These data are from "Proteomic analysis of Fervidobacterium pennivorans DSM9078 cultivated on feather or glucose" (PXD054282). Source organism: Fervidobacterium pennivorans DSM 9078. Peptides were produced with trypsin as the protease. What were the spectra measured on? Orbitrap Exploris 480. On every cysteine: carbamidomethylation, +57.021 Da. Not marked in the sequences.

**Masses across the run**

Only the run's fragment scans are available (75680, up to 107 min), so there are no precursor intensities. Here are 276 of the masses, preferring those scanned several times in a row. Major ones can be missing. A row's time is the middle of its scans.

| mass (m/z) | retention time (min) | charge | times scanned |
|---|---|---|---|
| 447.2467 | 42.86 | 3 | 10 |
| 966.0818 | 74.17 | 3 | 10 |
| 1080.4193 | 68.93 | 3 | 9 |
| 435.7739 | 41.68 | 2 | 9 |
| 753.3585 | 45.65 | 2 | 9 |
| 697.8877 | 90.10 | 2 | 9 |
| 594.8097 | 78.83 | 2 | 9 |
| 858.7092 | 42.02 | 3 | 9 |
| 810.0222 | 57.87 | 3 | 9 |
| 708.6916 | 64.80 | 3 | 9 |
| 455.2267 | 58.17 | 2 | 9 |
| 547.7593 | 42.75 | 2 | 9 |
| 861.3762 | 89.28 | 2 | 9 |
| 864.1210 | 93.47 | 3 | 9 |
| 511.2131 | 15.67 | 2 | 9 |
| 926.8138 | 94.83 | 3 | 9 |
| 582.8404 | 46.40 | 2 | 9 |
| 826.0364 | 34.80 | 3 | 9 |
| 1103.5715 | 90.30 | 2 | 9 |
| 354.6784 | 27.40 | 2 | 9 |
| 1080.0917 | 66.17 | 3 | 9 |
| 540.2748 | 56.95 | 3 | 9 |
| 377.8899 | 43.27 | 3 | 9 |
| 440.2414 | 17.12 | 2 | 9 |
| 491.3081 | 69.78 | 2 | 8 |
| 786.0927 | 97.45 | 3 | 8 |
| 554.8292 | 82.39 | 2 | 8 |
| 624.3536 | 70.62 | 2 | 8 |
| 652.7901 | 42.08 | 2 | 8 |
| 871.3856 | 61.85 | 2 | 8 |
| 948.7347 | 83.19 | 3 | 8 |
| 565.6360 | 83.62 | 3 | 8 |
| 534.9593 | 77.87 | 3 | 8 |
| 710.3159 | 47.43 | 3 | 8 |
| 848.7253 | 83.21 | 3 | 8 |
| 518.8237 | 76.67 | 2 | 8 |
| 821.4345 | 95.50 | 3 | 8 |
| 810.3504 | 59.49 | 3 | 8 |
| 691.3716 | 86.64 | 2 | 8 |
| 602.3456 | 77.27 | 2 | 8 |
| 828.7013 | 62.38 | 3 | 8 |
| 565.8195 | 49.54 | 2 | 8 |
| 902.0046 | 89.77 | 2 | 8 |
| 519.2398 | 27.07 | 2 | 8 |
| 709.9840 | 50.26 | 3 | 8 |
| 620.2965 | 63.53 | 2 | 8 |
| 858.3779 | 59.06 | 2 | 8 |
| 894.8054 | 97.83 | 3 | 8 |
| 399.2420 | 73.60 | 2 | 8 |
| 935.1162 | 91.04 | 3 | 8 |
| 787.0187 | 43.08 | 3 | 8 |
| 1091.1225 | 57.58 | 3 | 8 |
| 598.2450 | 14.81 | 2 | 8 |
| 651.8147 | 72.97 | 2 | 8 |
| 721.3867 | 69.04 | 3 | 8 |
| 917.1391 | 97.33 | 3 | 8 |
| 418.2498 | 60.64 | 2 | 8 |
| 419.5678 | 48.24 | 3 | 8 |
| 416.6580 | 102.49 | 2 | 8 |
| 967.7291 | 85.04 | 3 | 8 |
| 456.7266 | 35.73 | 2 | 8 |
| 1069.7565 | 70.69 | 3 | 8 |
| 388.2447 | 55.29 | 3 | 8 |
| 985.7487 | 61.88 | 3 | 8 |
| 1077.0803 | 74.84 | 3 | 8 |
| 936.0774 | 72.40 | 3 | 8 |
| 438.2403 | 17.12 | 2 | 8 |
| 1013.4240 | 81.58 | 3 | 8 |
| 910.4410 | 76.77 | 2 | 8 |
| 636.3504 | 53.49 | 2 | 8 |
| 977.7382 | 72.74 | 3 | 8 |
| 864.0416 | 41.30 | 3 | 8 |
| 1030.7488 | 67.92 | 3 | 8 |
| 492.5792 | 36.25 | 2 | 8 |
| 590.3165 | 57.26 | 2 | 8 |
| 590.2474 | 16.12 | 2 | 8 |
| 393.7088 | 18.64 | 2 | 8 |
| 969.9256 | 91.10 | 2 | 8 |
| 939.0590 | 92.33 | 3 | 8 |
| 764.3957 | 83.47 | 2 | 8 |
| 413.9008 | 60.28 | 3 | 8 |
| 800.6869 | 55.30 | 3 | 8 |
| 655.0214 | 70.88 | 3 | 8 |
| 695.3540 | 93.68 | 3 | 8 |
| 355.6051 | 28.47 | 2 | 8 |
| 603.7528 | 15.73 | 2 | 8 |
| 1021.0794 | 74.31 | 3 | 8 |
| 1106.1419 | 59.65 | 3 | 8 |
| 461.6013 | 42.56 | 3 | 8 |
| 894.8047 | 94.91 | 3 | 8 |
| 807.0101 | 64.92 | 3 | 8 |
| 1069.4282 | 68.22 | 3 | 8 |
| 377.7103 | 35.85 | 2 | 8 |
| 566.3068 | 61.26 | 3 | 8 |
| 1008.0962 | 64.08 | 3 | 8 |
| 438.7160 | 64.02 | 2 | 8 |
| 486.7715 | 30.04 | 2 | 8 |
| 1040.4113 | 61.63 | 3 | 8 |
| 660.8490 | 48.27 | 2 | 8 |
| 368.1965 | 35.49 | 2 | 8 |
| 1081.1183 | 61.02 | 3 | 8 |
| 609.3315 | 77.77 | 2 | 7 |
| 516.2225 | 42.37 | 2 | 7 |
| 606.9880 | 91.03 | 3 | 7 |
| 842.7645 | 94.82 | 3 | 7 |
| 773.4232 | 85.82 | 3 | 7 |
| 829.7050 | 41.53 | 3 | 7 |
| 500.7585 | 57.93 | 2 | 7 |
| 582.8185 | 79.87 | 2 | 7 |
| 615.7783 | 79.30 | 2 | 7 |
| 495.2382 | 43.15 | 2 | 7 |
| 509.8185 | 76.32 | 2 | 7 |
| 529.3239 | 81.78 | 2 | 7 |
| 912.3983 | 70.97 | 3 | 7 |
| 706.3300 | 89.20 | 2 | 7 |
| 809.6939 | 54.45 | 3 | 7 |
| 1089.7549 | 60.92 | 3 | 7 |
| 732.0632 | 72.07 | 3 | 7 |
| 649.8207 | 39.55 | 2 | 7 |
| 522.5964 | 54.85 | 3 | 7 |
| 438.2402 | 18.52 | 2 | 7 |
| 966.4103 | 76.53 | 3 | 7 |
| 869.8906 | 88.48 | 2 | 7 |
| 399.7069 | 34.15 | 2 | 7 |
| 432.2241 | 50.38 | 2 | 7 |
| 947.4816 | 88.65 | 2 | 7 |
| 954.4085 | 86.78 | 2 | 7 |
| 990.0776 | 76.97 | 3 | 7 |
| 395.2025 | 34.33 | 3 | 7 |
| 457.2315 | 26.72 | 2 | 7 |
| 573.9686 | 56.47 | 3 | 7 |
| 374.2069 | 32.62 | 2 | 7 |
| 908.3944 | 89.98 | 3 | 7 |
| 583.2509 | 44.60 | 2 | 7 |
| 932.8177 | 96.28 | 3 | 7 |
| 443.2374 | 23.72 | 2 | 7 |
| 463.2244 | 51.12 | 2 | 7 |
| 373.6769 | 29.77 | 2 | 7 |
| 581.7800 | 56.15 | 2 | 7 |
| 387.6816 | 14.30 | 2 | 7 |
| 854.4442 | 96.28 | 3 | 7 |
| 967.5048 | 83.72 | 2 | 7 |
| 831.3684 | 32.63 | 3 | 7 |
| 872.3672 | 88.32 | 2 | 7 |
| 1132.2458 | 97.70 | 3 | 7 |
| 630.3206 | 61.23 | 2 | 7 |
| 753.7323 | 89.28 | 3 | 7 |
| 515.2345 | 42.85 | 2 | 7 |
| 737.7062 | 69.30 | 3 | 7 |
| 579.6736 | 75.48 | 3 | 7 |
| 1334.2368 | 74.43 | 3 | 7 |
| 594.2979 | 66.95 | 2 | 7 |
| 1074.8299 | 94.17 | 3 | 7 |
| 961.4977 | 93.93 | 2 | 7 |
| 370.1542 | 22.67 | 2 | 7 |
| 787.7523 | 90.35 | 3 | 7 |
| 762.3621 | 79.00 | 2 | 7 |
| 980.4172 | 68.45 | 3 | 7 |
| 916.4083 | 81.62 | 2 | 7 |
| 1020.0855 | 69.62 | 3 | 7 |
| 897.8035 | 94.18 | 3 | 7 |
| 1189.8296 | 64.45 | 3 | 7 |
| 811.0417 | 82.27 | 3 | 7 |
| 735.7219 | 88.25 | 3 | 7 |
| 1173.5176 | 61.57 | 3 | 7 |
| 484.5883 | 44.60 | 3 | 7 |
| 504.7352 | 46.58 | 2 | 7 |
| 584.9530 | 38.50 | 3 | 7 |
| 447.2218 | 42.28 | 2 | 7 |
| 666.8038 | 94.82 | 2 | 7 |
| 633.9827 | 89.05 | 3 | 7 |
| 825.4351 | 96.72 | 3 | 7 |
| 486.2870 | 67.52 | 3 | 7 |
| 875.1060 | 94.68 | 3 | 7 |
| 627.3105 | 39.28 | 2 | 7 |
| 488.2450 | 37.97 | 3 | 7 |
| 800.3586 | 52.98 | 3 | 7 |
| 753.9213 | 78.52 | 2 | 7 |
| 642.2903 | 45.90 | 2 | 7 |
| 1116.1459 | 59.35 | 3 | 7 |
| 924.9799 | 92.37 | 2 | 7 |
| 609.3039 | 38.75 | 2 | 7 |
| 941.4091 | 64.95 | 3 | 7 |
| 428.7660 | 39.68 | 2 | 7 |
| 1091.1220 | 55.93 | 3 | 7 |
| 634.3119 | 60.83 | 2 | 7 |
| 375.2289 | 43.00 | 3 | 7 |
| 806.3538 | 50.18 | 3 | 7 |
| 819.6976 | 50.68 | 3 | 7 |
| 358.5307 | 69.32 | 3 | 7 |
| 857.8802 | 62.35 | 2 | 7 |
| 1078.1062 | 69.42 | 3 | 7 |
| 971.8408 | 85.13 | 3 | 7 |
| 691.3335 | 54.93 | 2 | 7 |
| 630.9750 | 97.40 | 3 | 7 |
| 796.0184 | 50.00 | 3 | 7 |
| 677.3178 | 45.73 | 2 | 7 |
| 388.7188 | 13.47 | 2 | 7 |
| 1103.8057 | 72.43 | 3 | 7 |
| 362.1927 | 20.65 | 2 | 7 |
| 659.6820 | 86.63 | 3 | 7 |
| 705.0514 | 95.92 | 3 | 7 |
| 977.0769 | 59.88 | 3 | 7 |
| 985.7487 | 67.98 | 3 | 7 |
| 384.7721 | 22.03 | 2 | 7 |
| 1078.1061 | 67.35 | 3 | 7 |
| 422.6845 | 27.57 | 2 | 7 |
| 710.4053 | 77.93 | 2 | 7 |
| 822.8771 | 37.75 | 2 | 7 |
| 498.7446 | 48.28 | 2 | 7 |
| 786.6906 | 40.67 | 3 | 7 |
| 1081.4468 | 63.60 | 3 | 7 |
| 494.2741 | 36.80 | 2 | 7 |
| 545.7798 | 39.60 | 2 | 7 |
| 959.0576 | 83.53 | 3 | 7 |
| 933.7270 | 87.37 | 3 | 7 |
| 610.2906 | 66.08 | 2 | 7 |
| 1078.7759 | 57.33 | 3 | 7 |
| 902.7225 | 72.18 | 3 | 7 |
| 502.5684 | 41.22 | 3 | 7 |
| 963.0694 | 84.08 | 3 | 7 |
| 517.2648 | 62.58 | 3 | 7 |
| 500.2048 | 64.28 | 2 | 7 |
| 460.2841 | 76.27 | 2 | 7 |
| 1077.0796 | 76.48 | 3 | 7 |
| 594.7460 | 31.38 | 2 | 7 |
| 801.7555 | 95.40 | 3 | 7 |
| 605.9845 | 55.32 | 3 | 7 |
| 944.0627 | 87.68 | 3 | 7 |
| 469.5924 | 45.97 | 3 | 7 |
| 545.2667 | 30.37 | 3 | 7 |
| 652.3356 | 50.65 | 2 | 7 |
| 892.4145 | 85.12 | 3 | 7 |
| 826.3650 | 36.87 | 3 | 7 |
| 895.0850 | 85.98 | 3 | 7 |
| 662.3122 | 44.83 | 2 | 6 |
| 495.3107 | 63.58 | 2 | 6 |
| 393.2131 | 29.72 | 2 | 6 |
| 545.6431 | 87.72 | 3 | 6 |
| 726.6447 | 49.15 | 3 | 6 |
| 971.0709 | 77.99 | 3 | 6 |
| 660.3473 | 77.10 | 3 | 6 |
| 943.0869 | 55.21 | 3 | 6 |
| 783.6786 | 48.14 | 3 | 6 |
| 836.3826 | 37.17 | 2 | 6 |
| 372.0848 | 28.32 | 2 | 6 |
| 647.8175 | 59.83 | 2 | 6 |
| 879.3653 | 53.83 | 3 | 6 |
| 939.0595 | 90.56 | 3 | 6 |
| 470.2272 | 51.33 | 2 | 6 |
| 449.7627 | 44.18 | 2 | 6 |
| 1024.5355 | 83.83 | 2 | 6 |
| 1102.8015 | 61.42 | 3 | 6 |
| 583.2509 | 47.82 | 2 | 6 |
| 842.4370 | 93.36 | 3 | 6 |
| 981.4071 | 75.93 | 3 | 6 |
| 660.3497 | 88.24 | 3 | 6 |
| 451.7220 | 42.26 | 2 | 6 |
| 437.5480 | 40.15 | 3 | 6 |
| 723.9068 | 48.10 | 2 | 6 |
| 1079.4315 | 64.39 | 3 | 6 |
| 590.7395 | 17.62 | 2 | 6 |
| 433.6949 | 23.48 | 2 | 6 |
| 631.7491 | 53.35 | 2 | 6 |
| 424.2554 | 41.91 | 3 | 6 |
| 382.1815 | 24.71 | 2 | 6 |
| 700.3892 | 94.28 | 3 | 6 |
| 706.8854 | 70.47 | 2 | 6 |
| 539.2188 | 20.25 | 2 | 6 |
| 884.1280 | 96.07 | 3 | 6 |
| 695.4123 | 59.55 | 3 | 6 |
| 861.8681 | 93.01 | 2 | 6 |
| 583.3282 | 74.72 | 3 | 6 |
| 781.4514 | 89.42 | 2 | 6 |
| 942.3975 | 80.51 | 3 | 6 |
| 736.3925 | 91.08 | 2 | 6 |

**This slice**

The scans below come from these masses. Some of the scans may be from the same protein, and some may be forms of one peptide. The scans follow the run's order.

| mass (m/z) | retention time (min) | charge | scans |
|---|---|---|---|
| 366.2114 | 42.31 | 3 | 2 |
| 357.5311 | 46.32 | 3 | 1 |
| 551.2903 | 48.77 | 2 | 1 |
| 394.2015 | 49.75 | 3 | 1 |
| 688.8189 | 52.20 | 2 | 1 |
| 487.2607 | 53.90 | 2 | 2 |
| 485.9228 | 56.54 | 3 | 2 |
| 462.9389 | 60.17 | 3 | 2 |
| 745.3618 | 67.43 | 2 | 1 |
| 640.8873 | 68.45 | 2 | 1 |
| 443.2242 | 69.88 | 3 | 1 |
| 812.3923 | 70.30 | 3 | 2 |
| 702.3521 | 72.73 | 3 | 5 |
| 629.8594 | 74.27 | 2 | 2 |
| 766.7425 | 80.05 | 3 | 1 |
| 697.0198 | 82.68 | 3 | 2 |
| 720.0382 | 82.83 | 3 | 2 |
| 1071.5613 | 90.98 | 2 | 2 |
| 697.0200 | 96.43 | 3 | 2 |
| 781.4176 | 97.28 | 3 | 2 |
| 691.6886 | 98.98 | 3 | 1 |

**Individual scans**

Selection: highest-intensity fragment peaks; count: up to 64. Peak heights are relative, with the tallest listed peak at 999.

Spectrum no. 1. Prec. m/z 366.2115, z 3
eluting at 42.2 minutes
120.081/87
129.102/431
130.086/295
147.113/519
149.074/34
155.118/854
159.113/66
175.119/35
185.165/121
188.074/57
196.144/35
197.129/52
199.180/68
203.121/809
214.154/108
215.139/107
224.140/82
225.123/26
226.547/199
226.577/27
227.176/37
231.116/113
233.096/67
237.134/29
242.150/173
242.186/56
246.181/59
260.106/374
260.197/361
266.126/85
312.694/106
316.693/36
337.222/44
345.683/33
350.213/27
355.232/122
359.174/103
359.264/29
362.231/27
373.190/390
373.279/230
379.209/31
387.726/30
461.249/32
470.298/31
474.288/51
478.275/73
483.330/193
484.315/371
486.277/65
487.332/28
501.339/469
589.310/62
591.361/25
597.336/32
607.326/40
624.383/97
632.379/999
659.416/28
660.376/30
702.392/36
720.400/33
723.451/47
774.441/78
Fragment assignments: y1 +K 147.113, y2 +V 246.181, y3 +L 359.264, y5 +HQ 624.383, y5²⁺ 312.694, y6 +V 723.451, y6²⁺ 362.231, y1-H2O 129.102, y1-NH3 130.086, y4-NH3 470.298, y8-H2O²⁺ 474.288, a2 233.096
Peptide candidates:
  MELVHQLVK | 0.90
Protein: L-lysine 2,3-aminomutase (Ferpe_0541, H9UAY6)

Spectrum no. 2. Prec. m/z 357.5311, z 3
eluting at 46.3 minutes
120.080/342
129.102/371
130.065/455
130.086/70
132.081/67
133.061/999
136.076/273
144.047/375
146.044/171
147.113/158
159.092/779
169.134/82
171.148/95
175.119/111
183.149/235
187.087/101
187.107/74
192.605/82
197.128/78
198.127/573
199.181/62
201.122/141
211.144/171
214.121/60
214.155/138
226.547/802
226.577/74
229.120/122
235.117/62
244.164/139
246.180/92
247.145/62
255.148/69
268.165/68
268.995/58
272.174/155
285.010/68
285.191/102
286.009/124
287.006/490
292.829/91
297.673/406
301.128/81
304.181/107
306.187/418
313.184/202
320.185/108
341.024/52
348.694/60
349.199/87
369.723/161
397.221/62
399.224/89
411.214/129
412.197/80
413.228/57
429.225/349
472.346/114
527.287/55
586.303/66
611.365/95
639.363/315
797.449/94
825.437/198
Fragment assignments: y1 +N 133.061, b3 +KYH 429.225, b5 +PI 639.363, b5²⁺ 320.185, b6 +W 825.437, b6²⁺ 413.228, y2-NH3 229.120, b3-H2O 411.214, b3-NH3 412.197, a5 611.365, a6 797.449, imm(Y) 136.076, imm(W) 159.092
Peptide candidates:
  KYHPIWLN | 0.95
Protein: L-lysine 2,3-aminomutase (Ferpe_0541, H9UAY6)

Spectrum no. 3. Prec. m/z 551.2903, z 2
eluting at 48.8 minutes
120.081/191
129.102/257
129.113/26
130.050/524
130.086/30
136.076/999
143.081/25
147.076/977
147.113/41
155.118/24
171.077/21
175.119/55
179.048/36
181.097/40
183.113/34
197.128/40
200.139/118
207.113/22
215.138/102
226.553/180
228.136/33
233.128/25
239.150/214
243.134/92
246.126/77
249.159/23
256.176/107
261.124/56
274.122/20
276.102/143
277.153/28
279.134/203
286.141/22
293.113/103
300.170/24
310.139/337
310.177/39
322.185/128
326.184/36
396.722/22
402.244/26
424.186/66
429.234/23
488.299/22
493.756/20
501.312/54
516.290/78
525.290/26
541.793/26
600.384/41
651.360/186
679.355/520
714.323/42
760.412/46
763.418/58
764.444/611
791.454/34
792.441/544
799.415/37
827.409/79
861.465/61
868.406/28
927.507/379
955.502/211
Fragment assignments: y1 +Q 147.076, y2 +Y 310.139, b2 +VR 256.176, b4 +PY 516.290, b5 +Y 679.355, b6 +I 792.441, b6²⁺ 396.722, b7 +Y 955.502, y1-NH3 130.050, y2-NH3 293.113, b2-NH3 239.150, a4 488.299, a5 651.360, a6 764.444, a7 927.507, PY-CO internal 233.128, YI-CO internal 249.159, PY internal 261.124, YI internal 277.153, PYY internal 424.186, imm(R) 129.113, imm(Y) 136.076
Peptide candidates:
  VRPYYIYQ | 0.98
Protein: L-lysine 2,3-aminomutase (Ferpe_0541, H9UAY6)

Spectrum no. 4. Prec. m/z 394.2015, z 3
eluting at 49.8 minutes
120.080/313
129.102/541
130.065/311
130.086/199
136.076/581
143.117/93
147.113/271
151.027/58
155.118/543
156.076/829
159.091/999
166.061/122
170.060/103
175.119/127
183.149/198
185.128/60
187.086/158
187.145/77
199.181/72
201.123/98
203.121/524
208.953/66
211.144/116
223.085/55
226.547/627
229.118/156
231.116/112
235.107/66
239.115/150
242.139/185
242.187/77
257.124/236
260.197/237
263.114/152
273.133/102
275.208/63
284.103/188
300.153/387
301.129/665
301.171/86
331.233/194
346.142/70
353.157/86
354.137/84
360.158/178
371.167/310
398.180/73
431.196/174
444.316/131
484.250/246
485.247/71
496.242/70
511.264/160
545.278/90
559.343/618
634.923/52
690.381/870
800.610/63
Fragment assignments: y1 +H 156.076, y2 +T 257.124, y3 +N 371.167, y4 +L 484.250, b2 +YH 301.129, b3 +P 398.180, b4 +I 511.264, y2-H2O 239.115, y3-H2O 353.157, y3-NH3 354.137, a2 273.133, imm(Y) 136.076, imm(W) 159.091
Peptide candidates:
  YHPIWLNTH | 0.99
Protein: L-lysine 2,3-aminomutase (Ferpe_0541, H9UAY6)

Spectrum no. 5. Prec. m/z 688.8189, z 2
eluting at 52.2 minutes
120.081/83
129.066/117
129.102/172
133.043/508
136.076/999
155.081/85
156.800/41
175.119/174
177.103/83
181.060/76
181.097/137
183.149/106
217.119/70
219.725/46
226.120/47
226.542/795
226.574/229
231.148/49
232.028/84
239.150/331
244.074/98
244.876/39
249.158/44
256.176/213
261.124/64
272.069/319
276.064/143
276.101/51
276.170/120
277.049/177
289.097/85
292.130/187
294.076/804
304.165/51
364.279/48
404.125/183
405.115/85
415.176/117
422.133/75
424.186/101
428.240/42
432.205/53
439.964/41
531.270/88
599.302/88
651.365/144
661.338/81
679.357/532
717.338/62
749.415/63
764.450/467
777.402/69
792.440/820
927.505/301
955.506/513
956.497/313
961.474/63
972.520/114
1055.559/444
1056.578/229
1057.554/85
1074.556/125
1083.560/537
Relative to scan 3, the neutral mass is about 275.06 Da heavier. Recurring here: that scan's b2, b5, b6 and b7. Moved by the same mass: scan 3's y1 to 422.133 (y3 here).
Fragment assignments: y2 +CD 294.076, y3 +Q 422.133, b2 +VR 256.176, b5 +PYY 679.357, b6 +I 792.440, b7 +Y 955.506, b8 +Q 1083.560, y2-H2O 276.064, y3-H2O 404.125, b2-NH3 239.150, b5-H2O 661.338, a5 651.365, a6 764.450, a7 927.505, PY internal 261.124, QC internal 289.097, YQ internal 292.130, PYY internal 424.186, imm(C(cam)) 133.043, imm(Y) 136.076
Peptide candidates:
  VRPYYIYQCD | 0.99
Protein: L-lysine 2,3-aminomutase (Ferpe_0541, H9UAY6)

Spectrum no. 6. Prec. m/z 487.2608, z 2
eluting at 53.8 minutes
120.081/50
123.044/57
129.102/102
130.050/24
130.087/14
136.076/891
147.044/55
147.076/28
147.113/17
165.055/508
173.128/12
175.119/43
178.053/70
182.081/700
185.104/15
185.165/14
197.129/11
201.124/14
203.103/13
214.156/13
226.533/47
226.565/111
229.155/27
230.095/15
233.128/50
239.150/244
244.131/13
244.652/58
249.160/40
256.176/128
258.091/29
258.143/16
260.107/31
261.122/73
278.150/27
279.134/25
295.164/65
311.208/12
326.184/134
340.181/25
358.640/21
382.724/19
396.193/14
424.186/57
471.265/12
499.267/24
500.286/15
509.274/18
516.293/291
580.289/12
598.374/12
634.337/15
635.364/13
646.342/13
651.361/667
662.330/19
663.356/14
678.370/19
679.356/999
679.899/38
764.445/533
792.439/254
Relative to scan 3, this peptide measures about 128.06 Da lighter. Recurring here: that scan's b2, b4, b5 and b6. Moved by the same mass: that scan's y2 to 182.081 (y1 here).
Fragment assignments: y1 +Y 182.081, y2 +I 295.164, b2 +VR 256.176, b4 +PY 516.293, b5 +Y 679.356, b5²⁺ 340.181, b6 +I 792.439, b2-NH3 239.150, b4-NH3 499.267, b5-NH3 662.330, a5 651.361, a6 764.445, PY-CO internal 233.128, PY internal 261.122, PYY internal 424.186, RPYY internal 580.289, imm(Y) 136.076
Peptide candidates:
  VRPYYIY | 0.85
Protein: L-lysine 2,3-aminomutase (Ferpe_0541, H9UAY6)

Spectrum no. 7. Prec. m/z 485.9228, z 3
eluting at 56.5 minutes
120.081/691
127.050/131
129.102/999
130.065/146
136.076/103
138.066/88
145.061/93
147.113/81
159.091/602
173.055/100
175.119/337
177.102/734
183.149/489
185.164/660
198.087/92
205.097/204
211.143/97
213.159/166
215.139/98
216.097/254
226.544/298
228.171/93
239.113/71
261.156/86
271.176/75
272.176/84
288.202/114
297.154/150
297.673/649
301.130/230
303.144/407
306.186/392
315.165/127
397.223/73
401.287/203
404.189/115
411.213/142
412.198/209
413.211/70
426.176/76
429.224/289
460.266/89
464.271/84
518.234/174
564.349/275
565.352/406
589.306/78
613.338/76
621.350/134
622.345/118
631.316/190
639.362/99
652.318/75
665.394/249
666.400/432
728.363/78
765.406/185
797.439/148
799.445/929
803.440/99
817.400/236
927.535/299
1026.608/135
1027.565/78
Against scan 2, the neutral mass is about 385.18 Da heavier. Recurring here: that scan's b3 and b5. Moved by the same mass: scan 2's y1 to 518.234 (y4 here).
Fragment assignments: y2 +HF 303.144, y3 +T 404.189, y4 +N 518.234, y5 +L 631.316, y6 +W 817.400, b3 +KYH 429.224, b5 +PI 639.362, b3-H2O 411.213, b3-NH3 412.198, b5-H2O 621.350, b5-NH3 622.345, PIW internal 397.223, imm(F) 120.081, imm(Y) 136.076, imm(W) 159.091
Peptide candidates:
  KYHPIWLNTHF | 0.99
Protein: L-lysine 2,3-aminomutase (Ferpe_0541, H9UAY6)

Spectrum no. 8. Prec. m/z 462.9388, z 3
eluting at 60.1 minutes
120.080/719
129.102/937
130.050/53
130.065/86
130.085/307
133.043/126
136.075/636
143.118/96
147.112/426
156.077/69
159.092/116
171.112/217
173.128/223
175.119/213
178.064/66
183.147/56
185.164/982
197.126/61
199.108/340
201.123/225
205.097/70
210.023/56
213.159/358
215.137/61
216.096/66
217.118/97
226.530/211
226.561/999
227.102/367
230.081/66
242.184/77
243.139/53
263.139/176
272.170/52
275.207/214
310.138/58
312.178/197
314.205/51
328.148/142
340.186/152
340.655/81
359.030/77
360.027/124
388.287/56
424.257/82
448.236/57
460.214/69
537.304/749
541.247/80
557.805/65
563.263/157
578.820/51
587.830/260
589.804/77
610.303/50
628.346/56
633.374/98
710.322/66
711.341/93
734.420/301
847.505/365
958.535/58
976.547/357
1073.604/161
Fragment assignments: y1 +K 147.112, y2 +K 275.207, y3 +L 388.287, y5 +NM 633.374, y6 +T 734.420, y7 +L 847.505, y7²⁺ 424.257, y8 +E 976.547, y9 +P 1073.604, y9²⁺ 537.304, y10²⁺ +T 587.830, b2 +IV 213.159, b3 +T 314.205, y1-H2O 129.102, y1-NH3 130.085, y8-H2O 958.535, y10-H2O²⁺ 578.820, a2 185.164, TPE-H2O internal 310.138, TPE internal 328.148, PEL internal 340.186
Peptide candidates:
  IVTPELTNMLKK | 0.99
Protein: L-lysine 2,3-aminomutase (Ferpe_0541, H9UAY6)

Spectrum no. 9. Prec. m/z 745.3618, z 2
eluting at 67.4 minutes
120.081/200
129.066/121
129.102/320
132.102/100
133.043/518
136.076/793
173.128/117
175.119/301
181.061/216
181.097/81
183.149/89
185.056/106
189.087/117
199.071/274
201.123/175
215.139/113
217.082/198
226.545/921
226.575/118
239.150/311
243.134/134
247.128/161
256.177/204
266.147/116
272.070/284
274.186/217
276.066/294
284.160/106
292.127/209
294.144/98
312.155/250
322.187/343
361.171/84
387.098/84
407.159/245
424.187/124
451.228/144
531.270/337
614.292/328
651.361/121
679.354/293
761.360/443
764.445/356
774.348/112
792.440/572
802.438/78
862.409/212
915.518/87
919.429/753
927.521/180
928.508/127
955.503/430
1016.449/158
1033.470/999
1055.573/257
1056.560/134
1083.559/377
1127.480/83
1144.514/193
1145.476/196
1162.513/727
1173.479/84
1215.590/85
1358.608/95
Relative to scan 5, this peptide measures about 113.09 Da heavier. The peaks in common include that scan's b2, b5, b6, b7 and b8. Moved by the same mass: that scan's y2 to 407.159 (y3 here).
Fragment assignments: y1 +L 132.102, y2 +D 247.128, y3 +C 407.159, b2 +VR 256.177, b5 +PYY 679.354, b6 +I 792.440, b7 +Y 955.503, b8 +Q 1083.559, b10 +CD 1358.608, b2-NH3 239.150, a5 651.361, a6 764.445, a8 1055.573, PYY internal 424.187, imm(C(cam)) 133.043, imm(Y) 136.076
Peptide candidates:
  VRPYYIYQCDL | 0.99
Protein: L-lysine 2,3-aminomutase (Ferpe_0541, H9UAY6)

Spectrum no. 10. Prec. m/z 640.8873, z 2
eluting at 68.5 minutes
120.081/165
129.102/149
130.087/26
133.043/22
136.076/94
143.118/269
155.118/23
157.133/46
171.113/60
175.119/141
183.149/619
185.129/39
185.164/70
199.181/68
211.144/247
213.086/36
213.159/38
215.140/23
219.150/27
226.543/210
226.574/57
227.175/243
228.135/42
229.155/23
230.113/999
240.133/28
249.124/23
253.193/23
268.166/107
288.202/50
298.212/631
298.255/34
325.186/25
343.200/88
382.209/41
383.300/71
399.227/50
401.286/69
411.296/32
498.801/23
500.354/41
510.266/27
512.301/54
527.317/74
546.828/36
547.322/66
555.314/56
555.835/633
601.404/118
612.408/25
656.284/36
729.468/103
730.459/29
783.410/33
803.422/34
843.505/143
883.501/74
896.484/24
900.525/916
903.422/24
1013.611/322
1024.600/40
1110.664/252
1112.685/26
Fragment assignments: y1 +R 175.119, y2 +L 288.202, y3 +L 401.286, y4 +V 500.354, y5 +T 601.404, y6 +Q 729.468, y7 +N 843.505, y8 +G 900.525, y9 +L 1013.611, y10 +P 1110.664, y10²⁺ 555.835, b2 +GI 171.113, b3 +P 268.166, y8-NH3 883.501, y9-NH3²⁺ 498.801, y10-H2O²⁺ 546.828, y10-NH3²⁺ 547.322, a2 143.118, IP-CO internal 183.149, VL-CO internal 185.164, LL-CO internal 199.181, IP internal 211.144, VL internal 213.159, LL internal 227.175, QT internal 230.113, PLGN internal 382.209, PLGNQ internal 510.266
Peptide candidates:
  GIPLGNQTVLLR | 0.99
Protein: L-lysine 2,3-aminomutase (Ferpe_0541, H9UAY6)

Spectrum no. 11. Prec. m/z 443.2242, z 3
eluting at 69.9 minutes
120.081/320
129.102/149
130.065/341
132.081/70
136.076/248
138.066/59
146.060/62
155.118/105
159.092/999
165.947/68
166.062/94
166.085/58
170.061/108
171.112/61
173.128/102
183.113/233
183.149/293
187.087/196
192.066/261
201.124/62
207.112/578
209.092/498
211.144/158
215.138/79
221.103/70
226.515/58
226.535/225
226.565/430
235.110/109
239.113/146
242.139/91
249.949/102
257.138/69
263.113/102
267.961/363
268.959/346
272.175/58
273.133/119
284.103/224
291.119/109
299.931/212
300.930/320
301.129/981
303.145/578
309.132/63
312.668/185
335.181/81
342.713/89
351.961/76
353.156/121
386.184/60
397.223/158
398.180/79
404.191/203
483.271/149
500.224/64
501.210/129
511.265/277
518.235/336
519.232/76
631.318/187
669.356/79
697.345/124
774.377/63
Against scan 7, this peptide measures about 128.10 Da lighter. Shared peaks include that scan's y2, y3, y4 and y5. Shifted by that mass: that scan's b3 to 301.129 (b2 here), b5 to 511.265 (b4 here).
Fragment assignments: y1 +F 166.085, y2 +H 303.145, y3 +T 404.191, y4 +N 518.235, y5 +L 631.318, b2 +YH 301.129, b3 +P 398.180, b4 +I 511.265, b5 +W 697.345, y3-H2O 386.184, y4-H2O 500.224, y4-NH3 501.210, a2 273.133, a4 483.271, NTH internal 353.156, PIW internal 397.223, imm(F) 120.081, imm(Y) 136.076, imm(W) 159.092
Peptide candidates:
  YHPIWLNTHF | 0.99
Protein: L-lysine 2,3-aminomutase (Ferpe_0541, H9UAY6)

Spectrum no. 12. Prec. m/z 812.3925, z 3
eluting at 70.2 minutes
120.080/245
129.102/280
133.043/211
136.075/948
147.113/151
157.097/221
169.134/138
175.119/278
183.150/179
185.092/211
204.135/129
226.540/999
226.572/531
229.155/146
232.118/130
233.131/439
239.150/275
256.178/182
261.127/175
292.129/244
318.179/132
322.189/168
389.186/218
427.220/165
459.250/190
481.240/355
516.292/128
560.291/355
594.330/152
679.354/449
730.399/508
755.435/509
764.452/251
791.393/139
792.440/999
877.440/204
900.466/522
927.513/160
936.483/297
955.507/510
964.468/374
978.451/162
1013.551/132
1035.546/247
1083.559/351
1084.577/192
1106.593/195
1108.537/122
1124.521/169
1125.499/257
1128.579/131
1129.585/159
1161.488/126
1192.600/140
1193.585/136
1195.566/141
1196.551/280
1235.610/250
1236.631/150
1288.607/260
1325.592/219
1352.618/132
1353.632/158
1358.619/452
Relative to scan 9, this peptide measures about 945.45 Da heavier. Recurring here: that scan's b2, b5, b6, b7, b8 and b10. Moved by the same mass: scan 9's y2 to 1192.600 (y10 here), y3 to 1352.618 (y11 here).
Fragment assignments: y1 +R 175.119, y2 +F 322.189, y3 +H 459.250, y4 +T 560.291, y6 +GL 730.399, y7 +M(+15.99) 877.440, y8 +S 964.468, y10 +DL 1192.600, y11 +C 1352.618, b2 +VR 256.178, b4 +PY 516.292, b5 +Y 679.354, b6 +I 792.440, b7 +Y 955.507, b8 +Q 1083.559, b10 +CD 1358.619, y8-CH4SO 900.466, y9-CH4SO 1013.551, y10-CH4SO 1128.579, y11-CH4SO 1288.607, b2-NH3 239.150, b2-NH3²⁺ 120.080, a7 927.513, imm(C(cam)) 133.043, imm(Y) 136.075, y10-CH4SO isotope 1129.585, y11 isotope 1353.632
Peptide candidates:
  VRPYYIYQCDLSM(+15.99)GLTHFR | 0.99
Protein: L-lysine 2,3-aminomutase (Ferpe_0541, H9UAY6)
Likely also present: M(+15.99)LQEAVDNLIYNGK (2+, m/z 812.41): y1 147.113, y2 204.135, b2 261.127, y3 318.179, b3 389.186, y4 481.240, y8 936.483, y9 1035.546

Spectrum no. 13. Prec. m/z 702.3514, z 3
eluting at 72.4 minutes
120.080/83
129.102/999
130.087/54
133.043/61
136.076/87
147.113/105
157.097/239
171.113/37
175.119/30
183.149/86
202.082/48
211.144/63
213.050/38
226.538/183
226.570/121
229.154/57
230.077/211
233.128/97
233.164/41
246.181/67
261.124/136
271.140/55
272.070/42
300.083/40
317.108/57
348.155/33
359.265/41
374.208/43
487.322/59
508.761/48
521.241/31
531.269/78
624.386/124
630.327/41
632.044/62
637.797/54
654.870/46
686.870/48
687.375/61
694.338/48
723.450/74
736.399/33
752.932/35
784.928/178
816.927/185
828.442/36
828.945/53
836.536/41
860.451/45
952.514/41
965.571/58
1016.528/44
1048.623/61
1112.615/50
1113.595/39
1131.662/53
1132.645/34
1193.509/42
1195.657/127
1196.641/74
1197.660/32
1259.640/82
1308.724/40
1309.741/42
Against scan 1, this peptide measures about 1008.42 Da heavier. Shared peaks include that scan's y1, y2, y3, y5 and y6.
Fragment assignments: y1 +K 147.113, y2 +V 246.181, y3 +L 359.265, y4 +Q 487.322, y5 +H 624.386, y6 +V 723.450, y7 +L 836.536, y8 +E 965.571, y9 +M(+15.99) 1112.615, y10 +M(+15.99) 1259.640, y10²⁺ 630.327, y11²⁺ +I 686.870, y13²⁺ +PY 816.927, y14²⁺ +S 860.451, b2 +GV 157.097, b3 +N 271.140, y1-NH3 130.087, y2-NH3 229.154, y10-CH4SO 1195.657, y11-CH4SO²⁺ 654.870, y13-CH4SO²⁺ 784.928, y14-CH4SO²⁺ 828.442, a2 129.102, ND-CO internal 202.082, ND internal 230.077, PY-CO internal 233.128, PY internal 261.124, NDS internal 317.108, SPY internal 348.155, PYI internal 374.208, PYIM(+15.99) internal 521.241, imm(Y) 136.076, y11²⁺ isotope 687.375, y14-CH4SO²⁺ isotope 828.945
Peptide candidates:
  GVNDSPYIM(+15.99)M(+15.99)ELVHQLVK | 0.99
Protein: L-lysine 2,3-aminomutase (Ferpe_0541, H9UAY6)

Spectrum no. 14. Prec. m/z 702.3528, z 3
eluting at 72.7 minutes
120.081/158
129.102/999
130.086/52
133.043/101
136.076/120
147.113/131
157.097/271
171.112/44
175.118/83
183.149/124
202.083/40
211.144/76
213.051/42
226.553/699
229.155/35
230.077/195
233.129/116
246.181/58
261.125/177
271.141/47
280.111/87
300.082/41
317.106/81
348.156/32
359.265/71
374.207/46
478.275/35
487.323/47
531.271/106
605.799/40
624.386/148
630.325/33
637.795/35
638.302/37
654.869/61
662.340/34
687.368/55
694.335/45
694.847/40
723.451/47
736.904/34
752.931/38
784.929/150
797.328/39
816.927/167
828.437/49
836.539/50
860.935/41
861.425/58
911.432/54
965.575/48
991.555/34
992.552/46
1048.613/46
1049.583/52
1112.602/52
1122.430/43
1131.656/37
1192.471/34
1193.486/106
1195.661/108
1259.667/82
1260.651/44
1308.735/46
Same precursor as scan 13 and at about the same time. The peaks in common include that scan's y4, y5, y6, y7, y8, y9, y10²⁺ and y13²⁺.
Fragment assignments: y1 +K 147.113, y2 +V 246.181, y3 +L 359.265, y4 +Q 487.323, y5 +H 624.386, y6 +V 723.451, y7 +L 836.539, y8 +E 965.575, y9 +M(+15.99) 1112.602, y10²⁺ +M(+15.99) 630.325, y13²⁺ +PYI 816.927, b2 +GV 157.097, b3 +N 271.141, y1-NH3 130.086, y2-NH3 229.155, y9-CH4SO 1048.613, y11-CH4SO 1308.735, y13-CH4SO²⁺ 784.929, a2 129.102, NDS internal 317.106, SPY internal 348.156, PYI internal 374.207, LVHQ internal 478.275, imm(Y) 136.076
Peptide candidates:
  GVNDSPYIM(+15.99)M(+15.99)ELVHQLVK | 0.99
Protein: L-lysine 2,3-aminomutase (Ferpe_0541, H9UAY6)

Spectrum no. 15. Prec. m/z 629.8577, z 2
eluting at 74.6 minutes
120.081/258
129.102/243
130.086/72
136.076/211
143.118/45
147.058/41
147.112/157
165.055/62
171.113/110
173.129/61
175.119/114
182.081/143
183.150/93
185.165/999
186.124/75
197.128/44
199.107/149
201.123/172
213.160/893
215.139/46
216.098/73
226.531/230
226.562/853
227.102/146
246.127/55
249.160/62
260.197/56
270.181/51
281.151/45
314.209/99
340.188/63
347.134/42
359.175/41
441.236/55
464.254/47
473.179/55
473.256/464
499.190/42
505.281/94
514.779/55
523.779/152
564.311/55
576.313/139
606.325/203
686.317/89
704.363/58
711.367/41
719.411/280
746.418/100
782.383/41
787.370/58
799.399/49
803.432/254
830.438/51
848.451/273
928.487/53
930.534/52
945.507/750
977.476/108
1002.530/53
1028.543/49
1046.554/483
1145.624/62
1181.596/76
Relative to scan 8, this peptide measures about 128.09 Da lighter. Recurring here: scan 8's b2, b3 and y1. Moved by the same mass: that scan's y3 to 260.197 (y2 here), y5 to 505.281 (y4 here), y6 to 606.325 (y5 here), y7 to 719.411 (y6 here), y8 to 848.451 (y7 here).
Fragment assignments: y1 +K 147.112, y2 +L 260.197, y4 +NM 505.281, y5 +T 606.325, y6 +L 719.411, y7 +E 848.451, y8 +P 945.507, y8²⁺ 473.256, y9 +T 1046.554, y9²⁺ 523.779, y10 +V 1145.624, b2 +IV 213.160, b3 +T 314.209, y1-H2O 129.102, y1-NH3 130.086, y7-H2O 830.438, y8-NH3 928.487, y8-H2O²⁺ 464.254, y9-H2O 1028.543, y9-H2O²⁺ 514.779, y10-H2O²⁺ 564.311, a2 185.165, TP-CO internal 171.113, VT-CO internal 173.129, LT-H2O internal 197.128, TP internal 199.107, VT internal 201.123, LT internal 215.139, TN internal 216.098, PE internal 227.102, PEL internal 340.188, NML internal 359.175, TPEL internal 441.236, PELTNM internal 686.317
Peptide candidates:
  IVTPELTNMLK | 0.99
Protein: L-lysine 2,3-aminomutase (Ferpe_0541, H9UAY6)

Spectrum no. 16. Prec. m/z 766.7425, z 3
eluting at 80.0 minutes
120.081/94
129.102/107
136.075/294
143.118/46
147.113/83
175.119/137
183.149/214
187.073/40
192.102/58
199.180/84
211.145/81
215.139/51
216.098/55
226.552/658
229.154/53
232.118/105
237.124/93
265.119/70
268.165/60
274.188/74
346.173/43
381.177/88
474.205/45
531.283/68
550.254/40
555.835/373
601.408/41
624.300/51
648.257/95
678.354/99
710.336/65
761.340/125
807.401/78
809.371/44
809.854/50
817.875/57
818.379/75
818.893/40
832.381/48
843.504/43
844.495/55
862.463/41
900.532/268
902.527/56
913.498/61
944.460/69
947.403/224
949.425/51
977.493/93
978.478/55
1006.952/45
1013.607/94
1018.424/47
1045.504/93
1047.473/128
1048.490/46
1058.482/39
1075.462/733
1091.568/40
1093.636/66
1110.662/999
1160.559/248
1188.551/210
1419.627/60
Compared with scan 10, the neutral mass is about 1017.45 Da heavier. Shared peaks include that scan's y1, y5, y7, y8, y9, y10 and y10²⁺. Shifted by that mass: that scan's b2 to 1188.551 (b11 here).
Fragment assignments: y1 +R 175.119, y5 601.408, y7 +NQ 843.504, y8 +G 900.532, y9 +L 1013.607, y10 +P 1110.662, y10²⁺ 555.835, b5 648.257, b6 +L 761.340, b6²⁺ 381.177, b7 +A 832.381, b8 +D 947.403, b8²⁺ 474.205, b10 +AG 1075.462, b11 +I 1188.551, y10-NH3 1093.636, a10 1047.473, a11 1160.559, IP-CO internal 183.149, AD internal 187.073, IP internal 211.145, GIP internal 268.165
Peptide candidates:
  RACEMLADAGIPLGNQTVLLR | 0.99
Protein: L-lysine 2,3-aminomutase (Ferpe_0541, H9UAY6)

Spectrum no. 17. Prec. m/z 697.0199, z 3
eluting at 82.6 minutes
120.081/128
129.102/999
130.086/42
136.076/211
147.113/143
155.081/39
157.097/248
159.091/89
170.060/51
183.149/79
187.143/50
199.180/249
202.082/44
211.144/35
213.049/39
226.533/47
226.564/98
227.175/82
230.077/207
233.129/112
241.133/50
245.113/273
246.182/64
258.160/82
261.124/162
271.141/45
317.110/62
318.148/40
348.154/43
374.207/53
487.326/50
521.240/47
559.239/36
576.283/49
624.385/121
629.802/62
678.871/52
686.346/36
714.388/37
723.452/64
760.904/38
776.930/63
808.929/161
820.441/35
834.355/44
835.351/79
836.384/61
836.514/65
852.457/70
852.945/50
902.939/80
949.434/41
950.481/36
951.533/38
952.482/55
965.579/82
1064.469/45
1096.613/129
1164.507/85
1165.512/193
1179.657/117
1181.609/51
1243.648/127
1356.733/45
Relative to scan 13, this peptide measures about 15.99 Da lighter. Shared peaks include scan 13's b2, b3, y1, y2, y4, y5, y6 and y8. Moved by the same mass, divided by the ion's charge: scan 13's y9 to 1096.613, y10 to 1243.648, y11²⁺ to 678.871, y13²⁺ to 808.929, y14²⁺ to 852.457.
Fragment assignments: y1 +K 147.113, y2 +V 246.182, y4 +QL 487.326, y5 +H 624.385, y6 +V 723.452, y8 +EL 965.579, y9 +M 1096.613, y10 +M(+15.99) 1243.648, y11 +I 1356.733, y11²⁺ 678.871, y13²⁺ +PY 808.929, y14²⁺ +S 852.457, b2 +GV 157.097, b3 +N 271.141, y1-NH3 130.086, y10-CH4SO 1179.657, y13-CH4SO²⁺ 776.930, a2 129.102, ND-CO internal 202.082, ND internal 230.077, PY-CO internal 233.129, PY internal 261.124, NDS internal 317.110, SPY internal 348.154, PYI internal 374.207, PYIM(+15.99) internal 521.240, imm(Y) 136.076
Peptide candidates:
  GVNDSPYIM(+15.99)MELVHQLVK | 0.90
  GVNDSPYIMM(+15.99)ELVHQLVK | 0.05
The fragments leave the site open.
Protein: L-lysine 2,3-aminomutase (Ferpe_0541, H9UAY6)

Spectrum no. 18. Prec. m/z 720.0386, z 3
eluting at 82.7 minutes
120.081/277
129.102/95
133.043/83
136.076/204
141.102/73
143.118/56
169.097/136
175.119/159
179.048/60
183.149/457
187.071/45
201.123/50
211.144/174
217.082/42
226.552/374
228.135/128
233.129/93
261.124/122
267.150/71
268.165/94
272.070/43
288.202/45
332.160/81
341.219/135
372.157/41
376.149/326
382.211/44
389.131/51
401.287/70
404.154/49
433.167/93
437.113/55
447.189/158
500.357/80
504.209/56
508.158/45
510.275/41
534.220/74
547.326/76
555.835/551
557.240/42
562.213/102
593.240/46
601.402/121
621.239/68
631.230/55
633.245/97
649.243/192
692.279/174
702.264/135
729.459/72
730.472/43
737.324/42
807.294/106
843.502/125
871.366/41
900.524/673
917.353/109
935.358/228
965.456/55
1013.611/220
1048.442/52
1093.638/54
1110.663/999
Compared with scan 16, this peptide measures about 140.11 Da lighter. The peaks in common include that scan's y1, y5, y7, y8, y9, y10 and y10²⁺. Moved by the same mass: scan 16's b5 to 508.158 (b4 here), b6 to 621.239 (b5 here), b7 to 692.279 (b6 here), b8 to 807.294 (b7 here), b10 to 935.358 (b9 here).
Fragment assignments: y1 +R 175.119, y2 +L 288.202, y3 +L 401.287, y4 +V 500.357, y5 +T 601.402, y6 +Q 729.459, y7 +N 843.502, y8 +G 900.524, y9 +L 1013.611, y10 +P 1110.663, y10²⁺ 555.835, b4 508.158, b5 +L 621.239, b6 +A 692.279, b7 +D 807.294, b9 +AG 935.358, b10 +I 1048.442, y10-NH3 1093.638, y10-NH3²⁺ 547.326, b5-CH4SO 557.240, b9-CH4SO 871.366, b9-H2O 917.353, a5 593.240, IP-CO internal 183.149, AD internal 187.071, TV internal 201.123, IP internal 211.144, M(+15.99)L internal 261.124, GIP internal 268.165, PLGN internal 382.211, CEM(+15.99) internal 437.113, M(+15.99)LAD internal 447.189, imm(C(cam)) 133.043
Peptide candidates:
  ACEM(+15.99)LADAGIPLGNQTVLLR | 0.99
Protein: L-lysine 2,3-aminomutase (Ferpe_0541, H9UAY6)

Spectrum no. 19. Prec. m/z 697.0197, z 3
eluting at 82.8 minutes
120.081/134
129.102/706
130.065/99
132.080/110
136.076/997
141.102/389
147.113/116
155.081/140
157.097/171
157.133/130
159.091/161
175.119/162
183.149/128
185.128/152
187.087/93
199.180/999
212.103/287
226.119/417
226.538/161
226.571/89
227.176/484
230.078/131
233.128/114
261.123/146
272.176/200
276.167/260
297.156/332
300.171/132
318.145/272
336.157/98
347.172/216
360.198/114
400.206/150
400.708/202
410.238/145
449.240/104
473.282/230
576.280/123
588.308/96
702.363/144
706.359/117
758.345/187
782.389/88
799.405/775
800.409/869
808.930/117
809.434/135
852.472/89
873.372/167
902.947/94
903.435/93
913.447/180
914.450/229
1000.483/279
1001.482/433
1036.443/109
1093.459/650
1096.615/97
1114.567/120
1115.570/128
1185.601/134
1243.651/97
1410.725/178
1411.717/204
The same precursor as scan 17 and at about the same time. Shared peaks include scan 17's b2, y1, y9, y10 and y13²⁺.
Fragment assignments: y1 +K 147.113, y9 1096.615, y10 +M(+15.99) 1243.651, y13²⁺ +PYI 808.930, b2 +GV 157.097, y13-NH3²⁺ 800.409, a2 129.102, imm(Y) 136.076, y13²⁺ isotope 809.434
Peptide candidates:
  GVNDSPYIM(+15.99)MELVHQLVK | 0.85
  GVNDSPYIMM(+15.99)ELVHQLVK | 0.05
The fragments leave the site open.
Protein: L-lysine 2,3-aminomutase (Ferpe_0541, H9UAY6)

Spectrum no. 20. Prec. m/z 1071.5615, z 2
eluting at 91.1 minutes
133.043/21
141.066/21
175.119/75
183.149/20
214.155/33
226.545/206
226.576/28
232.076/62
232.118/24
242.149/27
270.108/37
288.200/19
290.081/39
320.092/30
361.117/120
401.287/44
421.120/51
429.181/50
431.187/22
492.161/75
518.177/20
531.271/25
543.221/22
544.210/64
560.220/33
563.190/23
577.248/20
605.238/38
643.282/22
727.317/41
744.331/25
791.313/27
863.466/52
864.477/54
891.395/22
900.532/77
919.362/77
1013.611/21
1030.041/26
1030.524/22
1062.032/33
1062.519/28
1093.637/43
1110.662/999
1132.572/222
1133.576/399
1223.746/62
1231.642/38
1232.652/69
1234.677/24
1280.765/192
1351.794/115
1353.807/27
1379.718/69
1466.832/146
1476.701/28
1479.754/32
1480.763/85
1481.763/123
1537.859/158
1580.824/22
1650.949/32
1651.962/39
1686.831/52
Compared with scan 18, the neutral mass is about 15.99 Da lighter. Recurring here: that scan's y1, y2, y3, y8, y9 and y10. Moved by the same mass: scan 18's b4 to 492.161, b5 to 605.238, b7 to 791.313, b9 to 919.362.
Fragment assignments: y1 +R 175.119, y2 +L 288.200, y3 +L 401.287, y8 900.532, y9 +L 1013.611, y10 +P 1110.662, y11 +I 1223.746, y12 +G 1280.765, y13 +A 1351.794, y14 +D 1466.832, y15 +A 1537.859, y16 +L 1650.949, b2 +AC 232.076, b3 +E 361.117, b4 +M 492.161, b5 +L 605.238, b7 +AD 791.313, b9 +AG 919.362, y10-NH3 1093.637, a5 577.248, AGI internal 242.149, CE internal 290.081, CEM internal 421.120, imm(C(cam)) 133.043, y16 isotope 1651.962
Peptide candidates:
  ACEMLADAGIPLGNQTVLLR | 0.90
Protein: L-lysine 2,3-aminomutase (Ferpe_0541, H9UAY6)

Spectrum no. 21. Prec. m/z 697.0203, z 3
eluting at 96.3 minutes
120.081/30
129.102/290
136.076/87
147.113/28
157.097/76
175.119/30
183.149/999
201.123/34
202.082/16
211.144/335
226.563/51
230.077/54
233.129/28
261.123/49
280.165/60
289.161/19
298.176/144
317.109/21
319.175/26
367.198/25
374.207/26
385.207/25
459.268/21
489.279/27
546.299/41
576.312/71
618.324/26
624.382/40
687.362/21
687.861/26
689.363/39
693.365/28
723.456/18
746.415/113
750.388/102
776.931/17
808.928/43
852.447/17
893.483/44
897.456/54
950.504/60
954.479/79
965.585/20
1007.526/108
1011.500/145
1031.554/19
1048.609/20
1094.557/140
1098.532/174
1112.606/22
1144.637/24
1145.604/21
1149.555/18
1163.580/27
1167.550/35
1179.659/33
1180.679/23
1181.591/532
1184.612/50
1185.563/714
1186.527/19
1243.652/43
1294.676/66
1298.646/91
Same precursor as scan 17, but 14 min later. A modification may sit on another residue here, which would move the fragments between the two sites. Shared peaks include that scan's b2, y1, y5, y6, y8, y10, y13²⁺ and y14²⁺.
Fragment assignments: y1 +K 147.113, y5 624.382, y6 +V 723.456, y8 +EL 965.585, y9 +M(+15.99) 1112.606, y10 +M 1243.652, y13²⁺ +PYI 808.928, y14²⁺ +S 852.447, b2 +GV 157.097, y9-CH4SO 1048.609, y10-CH4SO 1179.659, y13-CH4SO²⁺ 776.931, a2 129.102, imm(Y) 136.076
Peptide candidates:
  GVNDSPYIMM(+15.99)ELVHQLVK | 0.85
  GVNDSPYIM(+15.99)MELVHQLVK | 0.05
The fragments leave the site open.
Protein: L-lysine 2,3-aminomutase (Ferpe_0541, H9UAY6)

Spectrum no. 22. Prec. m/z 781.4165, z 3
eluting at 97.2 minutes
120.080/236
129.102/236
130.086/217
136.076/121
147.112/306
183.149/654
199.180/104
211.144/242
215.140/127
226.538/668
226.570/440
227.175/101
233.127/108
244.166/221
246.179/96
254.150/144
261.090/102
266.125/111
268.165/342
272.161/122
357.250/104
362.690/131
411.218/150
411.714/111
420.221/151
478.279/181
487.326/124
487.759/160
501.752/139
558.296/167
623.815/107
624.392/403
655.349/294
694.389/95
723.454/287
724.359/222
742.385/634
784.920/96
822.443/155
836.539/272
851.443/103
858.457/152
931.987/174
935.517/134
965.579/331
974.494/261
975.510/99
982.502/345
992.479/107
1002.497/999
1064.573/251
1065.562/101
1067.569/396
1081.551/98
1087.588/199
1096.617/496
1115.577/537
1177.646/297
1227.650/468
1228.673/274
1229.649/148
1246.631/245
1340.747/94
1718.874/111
Against scan 1, the neutral mass is about 1245.62 Da heavier. Shared peaks include scan 1's y1, y2, y5 and y6.
Fragment assignments: y1 +K 147.112, y2 +V 246.179, y4 +QL 487.326, y4²⁺ 244.166, y5 +H 624.392, y6 +V 723.454, y7 +L 836.539, y8 +E 965.579, y9 +M 1096.617, y10 +M 1227.650, y11 +I 1340.747, b6 655.349, b7 +S 742.385, b8²⁺ +P 420.221, b9 +Y 1002.497, b9²⁺ 501.752, b10 +I 1115.577, b10²⁺ 558.296, b11 +M 1246.631, b11²⁺ 623.815, b15 1718.874, b17²⁺ +HQ 992.479, y1-H2O 129.102, y1-NH3 130.086, b7-H2O²⁺ 362.690, b8-H2O²⁺ 411.218, b8-NH3²⁺ 411.714, a10 1087.588, ME internal 261.090, HQ internal 266.125, LVHQ internal 478.279, imm(Y) 136.076
Peptide candidates:
  LRGVNDSPYIMMELVHQLVK | 0.99
Protein: L-lysine 2,3-aminomutase (Ferpe_0541, H9UAY6)

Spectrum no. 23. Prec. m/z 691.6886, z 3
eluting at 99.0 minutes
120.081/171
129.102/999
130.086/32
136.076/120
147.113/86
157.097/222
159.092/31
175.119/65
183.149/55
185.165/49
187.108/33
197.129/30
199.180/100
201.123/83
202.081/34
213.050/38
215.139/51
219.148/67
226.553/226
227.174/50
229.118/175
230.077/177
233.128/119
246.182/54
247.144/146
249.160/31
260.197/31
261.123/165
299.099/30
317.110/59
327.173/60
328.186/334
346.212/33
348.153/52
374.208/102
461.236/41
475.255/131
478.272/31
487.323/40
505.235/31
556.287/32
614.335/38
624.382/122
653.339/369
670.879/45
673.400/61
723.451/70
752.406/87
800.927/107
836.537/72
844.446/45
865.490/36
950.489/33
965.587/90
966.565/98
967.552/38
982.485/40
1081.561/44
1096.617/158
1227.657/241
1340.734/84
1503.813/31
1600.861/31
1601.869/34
Against scan 19, the neutral mass is about 15.99 Da lighter. Recurring here: that scan's b2, y1 and y9. Moved by the same mass, divided by the ion's charge: that scan's y10 to 1227.657, y13²⁺ to 800.927.
Fragment assignments: y1 +K 147.113, y2 +V 246.182, y4 +QL 487.323, y5 +H 624.382, y6 +V 723.451, y7 +L 836.537, y8 +E 965.587, y9 +M 1096.617, y10 +M 1227.657, y10²⁺ 614.335, y11 +I 1340.734, y11²⁺ 670.879, y12 +Y 1503.813, y12²⁺ 752.406, y13 +P 1600.861, y13²⁺ 800.927, y14²⁺ +S 844.446, b2 +GV 157.097, y1-NH3 130.086, a2 129.102, ND-CO internal 202.081, ND internal 230.077, PY-CO internal 233.128, PY internal 261.123, NDS-H2O internal 299.099, NDS internal 317.110, SPY internal 348.153, PYI internal 374.208, SPYI internal 461.236, imm(Y) 136.076, y13 isotope 1601.869
Peptide candidates:
  GVNDSPYIMMELVHQLVK | 0.99
Protein: L-lysine 2,3-aminomutase (Ferpe_0541, H9UAY6)

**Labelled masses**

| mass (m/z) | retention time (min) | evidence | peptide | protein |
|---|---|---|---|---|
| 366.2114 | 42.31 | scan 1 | MELVHQLVK | L-lysine 2,3-aminomutase (H9UAY6) |
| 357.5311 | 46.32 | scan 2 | KYHPIWLN | L-lysine 2,3-aminomutase (H9UAY6) |
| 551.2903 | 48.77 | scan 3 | VRPYYIYQ | L-lysine 2,3-aminomutase (H9UAY6) |
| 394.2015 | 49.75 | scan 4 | YHPIWLNTH | L-lysine 2,3-aminomutase (H9UAY6) |
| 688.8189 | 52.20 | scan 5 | VRPYYIYQCD | L-lysine 2,3-aminomutase (H9UAY6) |
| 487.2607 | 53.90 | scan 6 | VRPYYIY | L-lysine 2,3-aminomutase (H9UAY6) |
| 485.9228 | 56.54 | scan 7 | KYHPIWLNTHF | L-lysine 2,3-aminomutase (H9UAY6) |
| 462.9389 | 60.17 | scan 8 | IVTPELTNMLKK | L-lysine 2,3-aminomutase (H9UAY6) |
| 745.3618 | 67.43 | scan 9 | VRPYYIYQCDL | L-lysine 2,3-aminomutase (H9UAY6) |
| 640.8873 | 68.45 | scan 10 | GIPLGNQTVLLR | L-lysine 2,3-aminomutase (H9UAY6) |
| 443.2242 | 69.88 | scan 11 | YHPIWLNTHF | L-lysine 2,3-aminomutase (H9UAY6) |
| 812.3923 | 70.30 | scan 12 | VRPYYIYQCDLSM(+15.99)GLTHFR | L-lysine 2,3-aminomutase (H9UAY6) |
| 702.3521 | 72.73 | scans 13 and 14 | GVNDSPYIM(+15.99)M(+15.99)ELVHQLVK | L-lysine 2,3-aminomutase (H9UAY6) |
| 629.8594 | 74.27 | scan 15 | IVTPELTNMLK | L-lysine 2,3-aminomutase (H9UAY6) |
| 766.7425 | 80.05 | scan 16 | RACEMLADAGIPLGNQTVLLR | L-lysine 2,3-aminomutase (H9UAY6) |
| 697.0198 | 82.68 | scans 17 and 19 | GVNDSPYIM(+15.99)MELVHQLVK (site uncertain) | L-lysine 2,3-aminomutase (H9UAY6) |
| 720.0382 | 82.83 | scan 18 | ACEM(+15.99)LADAGIPLGNQTVLLR | L-lysine 2,3-aminomutase (H9UAY6) |
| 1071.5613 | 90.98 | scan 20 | ACEMLADAGIPLGNQTVLLR | L-lysine 2,3-aminomutase (H9UAY6) |
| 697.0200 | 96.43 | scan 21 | GVNDSPYIMM(+15.99)ELVHQLVK (site uncertain) | L-lysine 2,3-aminomutase (H9UAY6) |
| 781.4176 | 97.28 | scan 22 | LRGVNDSPYIMMELVHQLVK | L-lysine 2,3-aminomutase (H9UAY6) |
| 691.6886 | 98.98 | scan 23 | GVNDSPYIMMELVHQLVK | L-lysine 2,3-aminomutase (H9UAY6) |

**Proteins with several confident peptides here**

- Scans 1, 2, 3, 4, 5, 6, 7, 8, 9, 10, 11, 12, 13, 14, 15, 16, 17, 18, 19, 20, 21, 22 and 23: 17 peptides of L-lysine 2,3-aminomutase (Ferpe_0541, H9UAY6). These scans cover residues 212-233, 245-283 and 286-304 of its 427 residues.